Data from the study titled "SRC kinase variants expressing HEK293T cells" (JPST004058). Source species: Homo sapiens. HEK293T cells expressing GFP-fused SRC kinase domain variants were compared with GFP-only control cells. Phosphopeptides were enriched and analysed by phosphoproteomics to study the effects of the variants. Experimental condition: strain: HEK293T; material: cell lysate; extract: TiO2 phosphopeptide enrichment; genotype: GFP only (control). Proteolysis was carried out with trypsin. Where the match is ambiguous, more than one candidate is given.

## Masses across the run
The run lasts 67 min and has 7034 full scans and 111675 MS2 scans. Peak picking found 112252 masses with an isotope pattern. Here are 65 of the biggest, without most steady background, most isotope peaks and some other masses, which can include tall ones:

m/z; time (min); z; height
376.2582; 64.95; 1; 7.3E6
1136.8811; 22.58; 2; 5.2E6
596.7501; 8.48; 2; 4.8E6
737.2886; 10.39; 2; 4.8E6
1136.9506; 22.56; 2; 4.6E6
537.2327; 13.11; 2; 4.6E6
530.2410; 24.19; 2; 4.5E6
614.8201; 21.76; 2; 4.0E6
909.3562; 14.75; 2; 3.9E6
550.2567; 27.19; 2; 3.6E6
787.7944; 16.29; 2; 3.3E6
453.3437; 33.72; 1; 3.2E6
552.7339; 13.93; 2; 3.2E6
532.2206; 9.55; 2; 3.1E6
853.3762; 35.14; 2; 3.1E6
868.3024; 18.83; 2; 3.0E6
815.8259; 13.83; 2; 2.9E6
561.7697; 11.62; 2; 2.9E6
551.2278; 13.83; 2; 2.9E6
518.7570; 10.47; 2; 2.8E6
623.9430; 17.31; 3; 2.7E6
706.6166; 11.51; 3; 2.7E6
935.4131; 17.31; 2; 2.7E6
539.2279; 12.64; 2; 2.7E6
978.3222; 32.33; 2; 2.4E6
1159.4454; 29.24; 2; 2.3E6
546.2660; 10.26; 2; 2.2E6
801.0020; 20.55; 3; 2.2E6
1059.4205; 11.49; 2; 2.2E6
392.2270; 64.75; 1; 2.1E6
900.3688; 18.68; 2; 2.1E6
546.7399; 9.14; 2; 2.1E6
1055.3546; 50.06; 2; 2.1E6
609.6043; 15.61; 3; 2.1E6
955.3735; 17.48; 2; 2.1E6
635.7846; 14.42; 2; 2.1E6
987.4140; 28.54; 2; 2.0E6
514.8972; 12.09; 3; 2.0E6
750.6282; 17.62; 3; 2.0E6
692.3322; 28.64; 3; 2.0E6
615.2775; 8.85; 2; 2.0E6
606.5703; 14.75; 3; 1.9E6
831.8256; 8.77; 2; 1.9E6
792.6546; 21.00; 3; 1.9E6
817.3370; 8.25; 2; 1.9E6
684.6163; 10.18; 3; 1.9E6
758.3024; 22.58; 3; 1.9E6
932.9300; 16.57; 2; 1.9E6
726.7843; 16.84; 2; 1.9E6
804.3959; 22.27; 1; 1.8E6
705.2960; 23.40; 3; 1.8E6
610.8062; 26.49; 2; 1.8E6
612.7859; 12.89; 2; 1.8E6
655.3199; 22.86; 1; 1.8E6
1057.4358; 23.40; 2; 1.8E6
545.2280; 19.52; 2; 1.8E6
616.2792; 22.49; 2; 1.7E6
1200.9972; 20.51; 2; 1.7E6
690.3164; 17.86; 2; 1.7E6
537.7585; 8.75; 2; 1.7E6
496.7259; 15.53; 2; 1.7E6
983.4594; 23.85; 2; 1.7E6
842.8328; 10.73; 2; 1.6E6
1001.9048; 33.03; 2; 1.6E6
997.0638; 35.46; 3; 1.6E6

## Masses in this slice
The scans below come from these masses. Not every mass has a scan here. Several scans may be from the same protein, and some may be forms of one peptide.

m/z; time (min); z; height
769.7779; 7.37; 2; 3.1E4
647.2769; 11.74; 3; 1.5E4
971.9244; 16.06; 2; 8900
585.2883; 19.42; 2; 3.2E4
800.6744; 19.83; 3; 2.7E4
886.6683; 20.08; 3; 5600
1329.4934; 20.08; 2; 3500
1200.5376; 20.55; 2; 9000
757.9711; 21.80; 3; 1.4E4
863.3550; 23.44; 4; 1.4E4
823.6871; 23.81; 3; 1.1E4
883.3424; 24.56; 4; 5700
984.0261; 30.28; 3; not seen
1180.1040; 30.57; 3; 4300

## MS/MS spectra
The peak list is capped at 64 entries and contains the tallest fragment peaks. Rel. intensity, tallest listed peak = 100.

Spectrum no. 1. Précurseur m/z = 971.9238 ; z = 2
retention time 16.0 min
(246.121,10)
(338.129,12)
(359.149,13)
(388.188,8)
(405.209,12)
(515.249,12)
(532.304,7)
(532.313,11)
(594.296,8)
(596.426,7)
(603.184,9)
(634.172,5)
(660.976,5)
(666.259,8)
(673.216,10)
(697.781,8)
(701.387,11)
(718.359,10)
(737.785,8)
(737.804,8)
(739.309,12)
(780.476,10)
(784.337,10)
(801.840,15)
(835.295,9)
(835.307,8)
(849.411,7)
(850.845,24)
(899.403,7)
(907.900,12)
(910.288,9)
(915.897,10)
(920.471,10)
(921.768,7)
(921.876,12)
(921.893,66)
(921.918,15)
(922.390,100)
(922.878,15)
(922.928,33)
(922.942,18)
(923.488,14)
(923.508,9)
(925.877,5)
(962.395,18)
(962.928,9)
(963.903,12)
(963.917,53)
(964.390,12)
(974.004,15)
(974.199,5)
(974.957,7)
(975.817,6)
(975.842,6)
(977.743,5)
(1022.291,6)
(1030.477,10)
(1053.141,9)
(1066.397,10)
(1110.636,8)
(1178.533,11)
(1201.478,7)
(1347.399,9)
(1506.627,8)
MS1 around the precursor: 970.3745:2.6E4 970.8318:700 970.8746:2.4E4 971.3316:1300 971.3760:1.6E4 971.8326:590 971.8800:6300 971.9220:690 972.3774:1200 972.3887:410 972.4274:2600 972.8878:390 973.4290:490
Matched peaks: none
Leading candidate: no peptide assigned

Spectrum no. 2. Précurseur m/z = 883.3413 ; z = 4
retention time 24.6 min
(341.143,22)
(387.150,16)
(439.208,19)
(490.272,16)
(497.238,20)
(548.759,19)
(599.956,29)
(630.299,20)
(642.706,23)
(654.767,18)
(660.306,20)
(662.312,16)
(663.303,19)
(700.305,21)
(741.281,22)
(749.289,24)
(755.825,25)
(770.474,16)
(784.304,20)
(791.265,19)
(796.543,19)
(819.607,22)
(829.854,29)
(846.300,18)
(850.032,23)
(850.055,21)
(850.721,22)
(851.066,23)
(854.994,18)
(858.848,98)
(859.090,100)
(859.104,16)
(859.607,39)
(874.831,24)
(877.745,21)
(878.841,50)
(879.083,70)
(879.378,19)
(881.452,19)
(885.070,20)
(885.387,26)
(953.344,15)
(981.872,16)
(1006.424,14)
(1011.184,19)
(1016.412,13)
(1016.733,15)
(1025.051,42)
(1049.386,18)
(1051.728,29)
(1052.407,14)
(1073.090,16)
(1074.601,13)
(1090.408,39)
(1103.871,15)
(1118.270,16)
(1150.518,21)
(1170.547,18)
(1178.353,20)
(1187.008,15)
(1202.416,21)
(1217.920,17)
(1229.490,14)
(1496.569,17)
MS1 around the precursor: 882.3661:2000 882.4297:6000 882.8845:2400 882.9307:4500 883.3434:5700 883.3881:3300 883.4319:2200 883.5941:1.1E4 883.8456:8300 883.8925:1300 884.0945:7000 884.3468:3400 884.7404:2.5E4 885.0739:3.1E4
Matched peaks: b4 387.150, y9(2+) 548.759, y15(3+) 599.956, y6 662.312, prec-H3PO4(4+) 858.848, prec-H3PO4(4+)+i 859.104, prec-H2O(4+) 878.841, prec-NH3(4+) 879.083, b10 953.344, y26(3+) 1025.051, b29(3+) 1090.408, b20(2+) 1103.871, b22(2+) 1217.920
Leading candidate: EGEAAGGDHETES[Phospho]TS[Phospho]DKETDIDDRYGDLDSR
Estimated confidence: 20%
Other contenders: EGEAAGGDHET[Phospho]ESTS[Phospho]DKETDIDDRYGDLDSR (10%); EGEAAGGDHET[Phospho]ES[Phospho]TSDKETDIDDRYGDLDSR (10%); EGEAAGGDHETES[Phospho]T[Phospho]SDKETDIDDRYGDLDSR (10%)
From: Phosphatidate cytidylyltransferase 1 (CDS1, Q92903), if the peptide is right

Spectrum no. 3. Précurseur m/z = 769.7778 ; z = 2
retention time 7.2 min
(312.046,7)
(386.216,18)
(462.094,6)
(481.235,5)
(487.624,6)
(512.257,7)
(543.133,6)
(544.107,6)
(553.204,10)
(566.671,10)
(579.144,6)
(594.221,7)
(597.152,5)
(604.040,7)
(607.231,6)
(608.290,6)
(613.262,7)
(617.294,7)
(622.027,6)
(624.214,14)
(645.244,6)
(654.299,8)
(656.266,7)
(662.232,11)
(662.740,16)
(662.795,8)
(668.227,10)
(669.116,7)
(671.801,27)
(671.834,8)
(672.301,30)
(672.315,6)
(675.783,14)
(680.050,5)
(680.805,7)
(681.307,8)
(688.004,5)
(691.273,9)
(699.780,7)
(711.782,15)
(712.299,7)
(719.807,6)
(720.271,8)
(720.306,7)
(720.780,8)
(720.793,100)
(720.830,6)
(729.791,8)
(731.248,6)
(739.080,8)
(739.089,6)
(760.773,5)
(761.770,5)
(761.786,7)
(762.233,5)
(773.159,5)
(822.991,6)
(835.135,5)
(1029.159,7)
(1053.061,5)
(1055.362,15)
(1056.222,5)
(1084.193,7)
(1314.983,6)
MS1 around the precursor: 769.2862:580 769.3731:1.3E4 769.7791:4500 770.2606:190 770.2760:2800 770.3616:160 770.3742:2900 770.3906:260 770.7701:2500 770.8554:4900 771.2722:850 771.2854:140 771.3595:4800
Matched peaks: y3 386.216, y4 553.204, y10(2+) 662.232, y10(2+)+i 662.740, prec-H3PO4(2+) 720.793, prec-H2O(2+) 760.773, b9-H3PO4 1055.362
Leading candidate: SQGC[Carbamidomethyl]S[Phospho]RETS[Phospho]PNR
Estimated confidence: 50%
Other contenders: SQGC[Carbamidomethyl]SRET[Phospho]S[Phospho]PNR (20%); S[Phospho]QGC[Carbamidomethyl]SRETS[Phospho]PNR (15%)
From: CLIP-associating protein 1 (CLASP1, Q7Z460)

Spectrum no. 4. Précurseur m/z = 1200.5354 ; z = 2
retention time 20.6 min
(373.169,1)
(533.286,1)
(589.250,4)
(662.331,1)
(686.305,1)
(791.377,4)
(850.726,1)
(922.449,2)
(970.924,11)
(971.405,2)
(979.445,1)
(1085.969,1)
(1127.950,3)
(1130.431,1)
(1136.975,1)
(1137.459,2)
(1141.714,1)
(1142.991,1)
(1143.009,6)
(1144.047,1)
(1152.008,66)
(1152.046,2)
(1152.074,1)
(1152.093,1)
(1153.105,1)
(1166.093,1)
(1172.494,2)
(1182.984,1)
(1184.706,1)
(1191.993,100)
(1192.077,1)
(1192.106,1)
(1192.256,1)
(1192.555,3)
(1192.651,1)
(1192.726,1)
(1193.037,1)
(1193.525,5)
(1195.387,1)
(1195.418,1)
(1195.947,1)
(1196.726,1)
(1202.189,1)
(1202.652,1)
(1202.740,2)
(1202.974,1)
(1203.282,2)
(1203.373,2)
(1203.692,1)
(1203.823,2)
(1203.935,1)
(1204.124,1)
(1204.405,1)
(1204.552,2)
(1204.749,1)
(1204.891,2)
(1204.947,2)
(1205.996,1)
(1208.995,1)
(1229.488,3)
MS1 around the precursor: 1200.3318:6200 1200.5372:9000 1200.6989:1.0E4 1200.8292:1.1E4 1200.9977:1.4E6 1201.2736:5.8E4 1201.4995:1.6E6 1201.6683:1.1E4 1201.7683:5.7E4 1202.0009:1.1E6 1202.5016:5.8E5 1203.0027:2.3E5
Matched peaks: y4 533.286, y5 662.331, y6 791.377, y16(2+) 970.924, y17-H3PO4(2+) 979.445, y9 1130.431, prec-NH3(2+) 1191.993, y10 1229.488
Leading candidate: ESKDKPEIEDVGS[Phospho]DEEEEKK
Estimated confidence: 90%
From: Heat shock protein HSP 90-alpha A2 (HSP90AA2P, Q14568)

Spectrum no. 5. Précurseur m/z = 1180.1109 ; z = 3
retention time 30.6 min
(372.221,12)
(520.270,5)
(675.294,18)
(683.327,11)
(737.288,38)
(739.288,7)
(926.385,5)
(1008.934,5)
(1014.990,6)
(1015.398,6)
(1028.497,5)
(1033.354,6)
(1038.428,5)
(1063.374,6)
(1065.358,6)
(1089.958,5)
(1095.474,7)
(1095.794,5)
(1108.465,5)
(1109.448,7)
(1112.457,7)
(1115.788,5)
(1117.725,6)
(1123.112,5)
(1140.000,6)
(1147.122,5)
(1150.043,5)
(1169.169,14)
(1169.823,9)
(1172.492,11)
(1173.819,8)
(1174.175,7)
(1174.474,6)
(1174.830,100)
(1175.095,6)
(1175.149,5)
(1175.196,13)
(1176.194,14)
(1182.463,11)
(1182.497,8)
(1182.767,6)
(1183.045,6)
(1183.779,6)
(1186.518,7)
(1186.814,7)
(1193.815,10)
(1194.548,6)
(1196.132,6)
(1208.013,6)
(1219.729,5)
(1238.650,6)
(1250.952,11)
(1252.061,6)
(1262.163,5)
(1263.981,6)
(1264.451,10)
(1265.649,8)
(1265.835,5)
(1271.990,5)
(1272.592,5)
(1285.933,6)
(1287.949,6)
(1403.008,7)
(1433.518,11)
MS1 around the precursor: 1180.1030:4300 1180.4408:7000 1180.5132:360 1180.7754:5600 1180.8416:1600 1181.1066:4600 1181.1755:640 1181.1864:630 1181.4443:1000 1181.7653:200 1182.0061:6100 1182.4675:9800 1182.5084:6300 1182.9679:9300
Matched peaks: b8 675.294, y6 737.288, y9 1038.428, y10 1109.448
Leading candidate: GPTSSSSAPEEEEEDDS[Phospho]EEEDLADSVGTEDC[Carbamidomethyl]R
Estimated confidence: 40%
From: PR domain zinc finger protein 4 (PRDM4, Q9UKN5), if the peptide is right

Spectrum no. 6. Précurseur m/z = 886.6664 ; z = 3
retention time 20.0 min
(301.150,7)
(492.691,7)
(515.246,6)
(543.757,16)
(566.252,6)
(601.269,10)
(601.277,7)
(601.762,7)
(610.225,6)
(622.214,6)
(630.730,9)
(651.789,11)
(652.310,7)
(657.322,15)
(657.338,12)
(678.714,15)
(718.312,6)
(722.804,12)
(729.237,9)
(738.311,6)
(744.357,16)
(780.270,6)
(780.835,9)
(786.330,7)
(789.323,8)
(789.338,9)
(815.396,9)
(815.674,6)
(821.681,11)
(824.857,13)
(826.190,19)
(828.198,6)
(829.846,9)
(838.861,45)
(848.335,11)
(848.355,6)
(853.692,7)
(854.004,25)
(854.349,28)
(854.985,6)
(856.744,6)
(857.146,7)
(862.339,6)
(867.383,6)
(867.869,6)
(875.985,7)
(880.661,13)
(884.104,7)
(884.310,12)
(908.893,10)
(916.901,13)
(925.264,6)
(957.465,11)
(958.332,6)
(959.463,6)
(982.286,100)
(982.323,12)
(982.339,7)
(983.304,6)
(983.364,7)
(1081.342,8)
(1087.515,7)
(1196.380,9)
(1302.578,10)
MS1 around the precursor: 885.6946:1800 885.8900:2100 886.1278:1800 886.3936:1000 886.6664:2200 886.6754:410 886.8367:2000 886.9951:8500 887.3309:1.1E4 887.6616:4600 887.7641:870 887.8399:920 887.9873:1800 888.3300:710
Matched peaks: internal AASA 301.150, b4 515.246, b11(2+) 543.757, b12(2+) 601.269, b13(2+) 651.789, b6 657.322, y11(2+) 678.714, b14-H2O(2+) 722.804, y12(2+) 729.237, b7 744.357, b15(2+) 789.323, b8 815.396, y6 826.190, b16-H2O(2+) 829.846, b16(2+) 838.861, prec-H3PO4(3+) 854.004, b17(2+) 867.383, prec-H2O(3+) 880.661, y8-H3PO4 884.310, b18(2+) 916.901, y7 925.264, b10 957.465, y8 982.286, y9-H3PO4 983.364, y9 1081.342, y10 1196.380, b13 1302.578
Leading candidate: KEEQAASAAAEDTC[Carbamidomethyl]DVGVS[Phospho]S[Phospho]DDDK
Estimated confidence: 99%
From: Phosphatidate phosphatase LPIN2 (LPIN2, Q92539)

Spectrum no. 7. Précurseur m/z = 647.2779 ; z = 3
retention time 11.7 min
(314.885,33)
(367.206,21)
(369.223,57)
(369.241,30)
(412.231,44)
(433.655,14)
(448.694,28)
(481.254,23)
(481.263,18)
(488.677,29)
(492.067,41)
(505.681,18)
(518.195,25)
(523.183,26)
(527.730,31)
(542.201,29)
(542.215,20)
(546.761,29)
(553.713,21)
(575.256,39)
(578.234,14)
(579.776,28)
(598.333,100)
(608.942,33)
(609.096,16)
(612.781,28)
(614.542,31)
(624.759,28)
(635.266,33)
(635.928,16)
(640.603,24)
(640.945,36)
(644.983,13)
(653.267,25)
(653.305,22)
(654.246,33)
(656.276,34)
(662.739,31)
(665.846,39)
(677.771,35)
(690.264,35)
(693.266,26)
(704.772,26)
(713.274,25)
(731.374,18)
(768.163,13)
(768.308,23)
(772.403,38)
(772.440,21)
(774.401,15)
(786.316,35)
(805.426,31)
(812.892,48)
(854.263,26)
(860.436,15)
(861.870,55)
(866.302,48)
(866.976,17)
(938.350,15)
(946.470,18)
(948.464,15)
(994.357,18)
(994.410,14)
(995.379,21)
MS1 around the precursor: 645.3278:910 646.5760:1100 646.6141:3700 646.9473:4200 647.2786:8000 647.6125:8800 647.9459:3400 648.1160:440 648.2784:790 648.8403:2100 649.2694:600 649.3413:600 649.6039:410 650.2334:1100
Matched peaks: y3 369.223, b4 412.231, b8(2+) 433.655, b9-H3PO4(2+) 448.694, b5-H3PO4 481.254, b9-H2O(2+) 488.677, y5 598.333, b7-H3PO4 653.305, b13-H2O(2+) 662.739, b14-H2O(2+) 713.274, y7 772.403, b15(2+) 786.316, b8 866.302, y9 946.470, b9 994.357
Leading candidate: RAPSS[Phospho]GDDQSSSSTQPPR
Estimated confidence: 70%
Other contenders: RAPS[Phospho]SGDDQSSSSTQPPR (15%)
From: Chromatin remodeling regulator CECR2 (CECR2, Q9BXF3)

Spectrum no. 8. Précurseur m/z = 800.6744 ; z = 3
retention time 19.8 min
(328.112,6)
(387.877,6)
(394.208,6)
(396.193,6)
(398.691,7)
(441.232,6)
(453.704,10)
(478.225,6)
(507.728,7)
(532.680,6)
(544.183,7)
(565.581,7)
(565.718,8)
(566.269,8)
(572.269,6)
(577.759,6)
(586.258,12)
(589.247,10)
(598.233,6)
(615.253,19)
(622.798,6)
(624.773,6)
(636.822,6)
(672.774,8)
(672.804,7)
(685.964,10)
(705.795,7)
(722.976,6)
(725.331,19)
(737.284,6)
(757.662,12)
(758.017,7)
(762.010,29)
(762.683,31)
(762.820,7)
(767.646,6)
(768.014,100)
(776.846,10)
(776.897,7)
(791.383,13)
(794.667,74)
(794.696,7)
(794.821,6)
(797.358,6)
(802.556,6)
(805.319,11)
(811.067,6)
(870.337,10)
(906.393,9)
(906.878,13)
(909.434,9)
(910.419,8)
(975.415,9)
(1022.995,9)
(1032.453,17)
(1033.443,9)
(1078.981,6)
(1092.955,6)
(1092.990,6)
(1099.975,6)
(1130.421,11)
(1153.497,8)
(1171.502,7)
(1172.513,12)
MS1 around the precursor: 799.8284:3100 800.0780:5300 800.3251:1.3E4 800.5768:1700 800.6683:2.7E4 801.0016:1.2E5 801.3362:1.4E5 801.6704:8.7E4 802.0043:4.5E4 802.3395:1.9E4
Matched peaks: y6(2+) 396.193, b7-H2O(2+) 398.691, y7(2+) 453.704, y9(2+) 565.718, y10-H3PO4(2+) 566.269, b10-NH3(2+) 577.759, y10(2+) 615.253, y11(2+) 672.774, y17(3+) 685.964, y12(2+) 737.284, prec-H3PO4(3+) 768.014, y6 791.383, prec-H2O(3+) 794.667, b7-NH3 797.358, y7 906.393, y15(2+) 906.878, y8-H3PO4 975.415, y9-H3PO4 1032.453, y9 1130.421
Leading candidate: ESKDKPEIEDVGS[Phospho]DEEEEKK
Estimated confidence: 90%
From: Heat shock protein HSP 90-alpha A2 (HSP90AA2P, Q14568)

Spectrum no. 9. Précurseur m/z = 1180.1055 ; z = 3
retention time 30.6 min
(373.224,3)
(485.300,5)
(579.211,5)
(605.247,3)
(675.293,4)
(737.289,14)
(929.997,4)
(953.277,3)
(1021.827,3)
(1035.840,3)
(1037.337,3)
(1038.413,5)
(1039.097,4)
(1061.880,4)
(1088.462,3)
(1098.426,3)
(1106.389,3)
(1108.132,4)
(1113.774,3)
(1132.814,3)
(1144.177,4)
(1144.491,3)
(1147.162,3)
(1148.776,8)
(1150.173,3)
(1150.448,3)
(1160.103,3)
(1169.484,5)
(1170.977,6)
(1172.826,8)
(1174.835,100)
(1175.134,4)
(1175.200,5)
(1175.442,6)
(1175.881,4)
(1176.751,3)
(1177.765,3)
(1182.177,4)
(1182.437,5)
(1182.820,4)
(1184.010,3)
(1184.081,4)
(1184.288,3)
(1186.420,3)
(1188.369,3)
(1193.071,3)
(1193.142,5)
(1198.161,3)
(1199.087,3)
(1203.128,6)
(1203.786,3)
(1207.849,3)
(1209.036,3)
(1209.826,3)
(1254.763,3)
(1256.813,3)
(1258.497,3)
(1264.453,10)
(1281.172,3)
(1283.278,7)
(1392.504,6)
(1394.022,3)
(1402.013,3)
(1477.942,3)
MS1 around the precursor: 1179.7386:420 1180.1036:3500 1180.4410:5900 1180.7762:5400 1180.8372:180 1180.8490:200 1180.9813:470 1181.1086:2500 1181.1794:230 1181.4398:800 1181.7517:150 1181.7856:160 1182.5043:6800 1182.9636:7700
Matched peaks: y4 579.211, b8 675.293, y6 737.289, y9 1038.413
Leading candidate: GPTSSSSAPEEEEEDDS[Phospho]EEEDLADSVGTEDC[Carbamidomethyl]R
Estimated confidence: 20%
Other contenders: GPTSSSSAPEEEEEDDSEEEDLADS[Phospho]VGTEDC[Carbamidomethyl]R (10%); GPTSSSS[Phospho]APEEEEEDDSEEEDLADSVGTEDC[Carbamidomethyl]R (10%); GPTSSS[Phospho]SAPEEEEEDDSEEEDLADSVGTEDC[Carbamidomethyl]R (5%)
From: PR domain zinc finger protein 4 (PRDM4, Q9UKN5), if the peptide is right

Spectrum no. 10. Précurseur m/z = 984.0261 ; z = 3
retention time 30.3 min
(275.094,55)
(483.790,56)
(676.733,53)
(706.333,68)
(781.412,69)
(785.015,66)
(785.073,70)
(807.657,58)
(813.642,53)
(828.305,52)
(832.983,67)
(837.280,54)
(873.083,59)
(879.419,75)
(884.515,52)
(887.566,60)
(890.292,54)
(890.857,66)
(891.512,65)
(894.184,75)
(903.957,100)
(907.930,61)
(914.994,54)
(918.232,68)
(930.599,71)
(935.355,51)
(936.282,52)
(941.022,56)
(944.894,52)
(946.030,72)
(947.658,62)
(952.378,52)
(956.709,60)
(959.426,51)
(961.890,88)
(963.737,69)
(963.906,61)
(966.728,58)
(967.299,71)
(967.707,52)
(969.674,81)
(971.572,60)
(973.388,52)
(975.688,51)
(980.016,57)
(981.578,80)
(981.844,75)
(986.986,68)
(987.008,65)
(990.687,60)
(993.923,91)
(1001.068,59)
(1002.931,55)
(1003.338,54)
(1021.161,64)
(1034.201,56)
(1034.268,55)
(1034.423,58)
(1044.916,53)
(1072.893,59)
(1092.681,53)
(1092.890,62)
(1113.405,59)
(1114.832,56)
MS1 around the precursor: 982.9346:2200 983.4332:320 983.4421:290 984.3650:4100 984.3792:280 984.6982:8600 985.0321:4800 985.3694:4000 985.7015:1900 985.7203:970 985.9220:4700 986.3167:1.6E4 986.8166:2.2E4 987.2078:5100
Matched peaks: none
Leading candidate: not identified

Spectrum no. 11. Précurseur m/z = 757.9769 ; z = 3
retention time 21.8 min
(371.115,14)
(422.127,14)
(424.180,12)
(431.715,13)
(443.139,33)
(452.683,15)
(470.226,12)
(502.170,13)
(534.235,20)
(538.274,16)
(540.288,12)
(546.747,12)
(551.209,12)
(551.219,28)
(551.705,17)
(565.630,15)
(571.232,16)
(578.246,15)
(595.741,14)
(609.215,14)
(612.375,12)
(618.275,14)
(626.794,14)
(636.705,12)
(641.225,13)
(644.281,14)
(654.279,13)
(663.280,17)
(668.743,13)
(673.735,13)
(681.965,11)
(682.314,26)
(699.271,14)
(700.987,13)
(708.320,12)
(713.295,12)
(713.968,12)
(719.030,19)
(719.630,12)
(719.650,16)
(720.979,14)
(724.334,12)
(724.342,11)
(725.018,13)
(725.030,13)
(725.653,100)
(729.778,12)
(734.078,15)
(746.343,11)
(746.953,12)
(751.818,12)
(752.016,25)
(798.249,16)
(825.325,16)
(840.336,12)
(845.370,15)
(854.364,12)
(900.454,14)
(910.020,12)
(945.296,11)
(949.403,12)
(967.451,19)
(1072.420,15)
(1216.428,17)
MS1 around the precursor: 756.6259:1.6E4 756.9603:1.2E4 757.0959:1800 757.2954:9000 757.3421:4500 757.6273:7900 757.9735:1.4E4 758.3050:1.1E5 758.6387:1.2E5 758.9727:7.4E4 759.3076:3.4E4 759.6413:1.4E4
Matched peaks: y8-H3PO4(2+) 452.683, y4 534.235, y9(2+) 551.209, y5 663.280, y12(2+) 729.778, y7 945.296, y10 1216.428
Leading candidate: ESKDKPEIEDVGS[Phospho]DEEEEK
Estimated confidence: 85%
From: Heat shock protein HSP 90-alpha A2 (HSP90AA2P, Q14568)

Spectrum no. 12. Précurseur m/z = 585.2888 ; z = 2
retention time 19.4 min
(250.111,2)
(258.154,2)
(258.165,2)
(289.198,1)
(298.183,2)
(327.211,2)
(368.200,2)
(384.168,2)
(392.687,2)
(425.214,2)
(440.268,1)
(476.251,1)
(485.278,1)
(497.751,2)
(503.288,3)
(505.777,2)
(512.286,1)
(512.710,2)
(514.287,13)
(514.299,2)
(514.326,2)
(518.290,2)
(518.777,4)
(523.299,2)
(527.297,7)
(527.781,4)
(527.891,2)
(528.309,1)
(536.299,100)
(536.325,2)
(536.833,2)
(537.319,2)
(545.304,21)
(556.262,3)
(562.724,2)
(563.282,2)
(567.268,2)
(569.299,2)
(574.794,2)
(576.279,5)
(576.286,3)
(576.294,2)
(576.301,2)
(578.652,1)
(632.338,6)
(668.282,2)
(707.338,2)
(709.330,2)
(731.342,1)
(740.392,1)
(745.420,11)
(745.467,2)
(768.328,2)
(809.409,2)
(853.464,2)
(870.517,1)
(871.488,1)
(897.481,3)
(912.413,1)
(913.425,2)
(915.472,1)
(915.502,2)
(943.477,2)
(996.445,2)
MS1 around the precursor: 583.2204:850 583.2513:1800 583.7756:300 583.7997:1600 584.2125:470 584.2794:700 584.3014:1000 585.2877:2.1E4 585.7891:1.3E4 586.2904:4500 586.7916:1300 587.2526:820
Matched peaks: b2 258.154, b4-H3PO4 440.268, y4-H2O 485.278, y4 503.288, prec-H3PO4(2+) 536.299, b5-H3PO4 569.299, prec-H2O(2+) 576.279, y5 632.338, y6 745.420, b6 768.328, b8-H3PO4 897.481, y7 912.413, y8-H3PO4 915.502, y8-NH3 996.445
Leading candidate: RTS[Phospho]IETNIR
Estimated confidence: 98%
From: POU domain, class 2, transcription factor 1 (POU2F1, P14859) (or a close relative)

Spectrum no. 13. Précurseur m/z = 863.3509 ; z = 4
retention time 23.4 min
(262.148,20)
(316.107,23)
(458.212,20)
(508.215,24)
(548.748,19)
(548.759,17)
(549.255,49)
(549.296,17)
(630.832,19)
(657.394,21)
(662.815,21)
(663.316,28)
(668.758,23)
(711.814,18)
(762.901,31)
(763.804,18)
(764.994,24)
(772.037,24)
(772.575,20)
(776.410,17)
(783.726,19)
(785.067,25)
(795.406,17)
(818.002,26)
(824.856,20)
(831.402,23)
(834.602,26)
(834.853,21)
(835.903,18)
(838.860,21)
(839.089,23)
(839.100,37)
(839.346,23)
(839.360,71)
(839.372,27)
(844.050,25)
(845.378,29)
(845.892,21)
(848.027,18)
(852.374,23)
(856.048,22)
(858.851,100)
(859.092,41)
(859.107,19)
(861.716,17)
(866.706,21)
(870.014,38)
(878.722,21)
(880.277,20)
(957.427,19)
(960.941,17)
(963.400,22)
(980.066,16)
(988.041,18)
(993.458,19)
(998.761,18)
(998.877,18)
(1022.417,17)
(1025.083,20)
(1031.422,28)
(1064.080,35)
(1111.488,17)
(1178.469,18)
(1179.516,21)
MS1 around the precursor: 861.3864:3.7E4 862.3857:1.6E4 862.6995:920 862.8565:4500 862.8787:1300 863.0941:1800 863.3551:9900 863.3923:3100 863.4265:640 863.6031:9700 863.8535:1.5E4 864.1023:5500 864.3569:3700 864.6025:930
Matched peaks: y2 262.148, y9(2+) 548.759, y11(2+) 662.815, y11(2+)+i 663.316, y12-NH3(2+) 711.814, prec-H3PO4(4+) 838.860, prec-H2O(4+) 858.851, prec-NH3(4+) 859.092, prec-H2O(4+)+i 859.107
Leading candidate: EGEAAGGDHETES[Phospho]TSDKETDIDDRYGDLDSR
Estimated confidence: 15%
Other contenders: EGEAAGGDHET[Phospho]ESTSDKETDIDDRYGDLDSR (15%); EGEAAGGDHETESTS[Phospho]DKETDIDDRYGDLDSR (10%); EGEAAGGDHETESTSDKETDIDDRY[Phospho]GDLDSR (10%)
From: Phosphatidate cytidylyltransferase 1 (CDS1, Q92903), if the peptide is right

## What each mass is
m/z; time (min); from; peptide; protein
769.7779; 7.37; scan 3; SQGC[Carbamidomethyl]S[Phospho]RETS[Phospho]PNR (site uncertain); CLASP1
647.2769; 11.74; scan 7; RAPSS[Phospho]GDDQSSSSTQPPR (site uncertain); CECR2
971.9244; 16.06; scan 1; unassigned; -
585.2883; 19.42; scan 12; RTS[Phospho]IETNIR; POU2F1 (or a close relative)
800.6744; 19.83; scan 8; ESKDKPEIEDVGS[Phospho]DEEEEKK; HSP90AA2P
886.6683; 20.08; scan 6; KEEQAASAAAEDTC[Carbamidomethyl]DVGVS[Phospho]S[Phospho]DDDK; LPIN2
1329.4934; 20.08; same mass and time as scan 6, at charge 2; KEEQAASAAAEDTC[Carbamidomethyl]DVGVS[Phospho]S[Phospho]DDDK; LPIN2
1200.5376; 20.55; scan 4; ESKDKPEIEDVGS[Phospho]DEEEEKK; HSP90AA2P
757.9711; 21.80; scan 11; ESKDKPEIEDVGS[Phospho]DEEEEK; HSP90AA2P
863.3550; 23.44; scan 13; EGEAAGGDHETES[Phospho]TSDKETDIDDRYGDLDSR (only a guess); CDS1, if the peptide is right
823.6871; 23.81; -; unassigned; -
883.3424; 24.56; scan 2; EGEAAGGDHETES[Phospho]TS[Phospho]DKETDIDDRYGDLDSR (only a guess); CDS1, if the peptide is right
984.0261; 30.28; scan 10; unassigned; -
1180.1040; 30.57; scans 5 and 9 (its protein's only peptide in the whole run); GPTSSSSAPEEEEEDDS[Phospho]EEEDLADSVGTEDC[Carbamidomethyl]R (only a guess); PRDM4, if the peptide is right (rests on one peptide)

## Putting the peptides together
- Scans 4, 8 and 11: 2 peptides of Heat shock protein HSP 90-alpha A2 (HSP90AA2P, Q14568). These scans cover residues 251-270 of its 343 residues.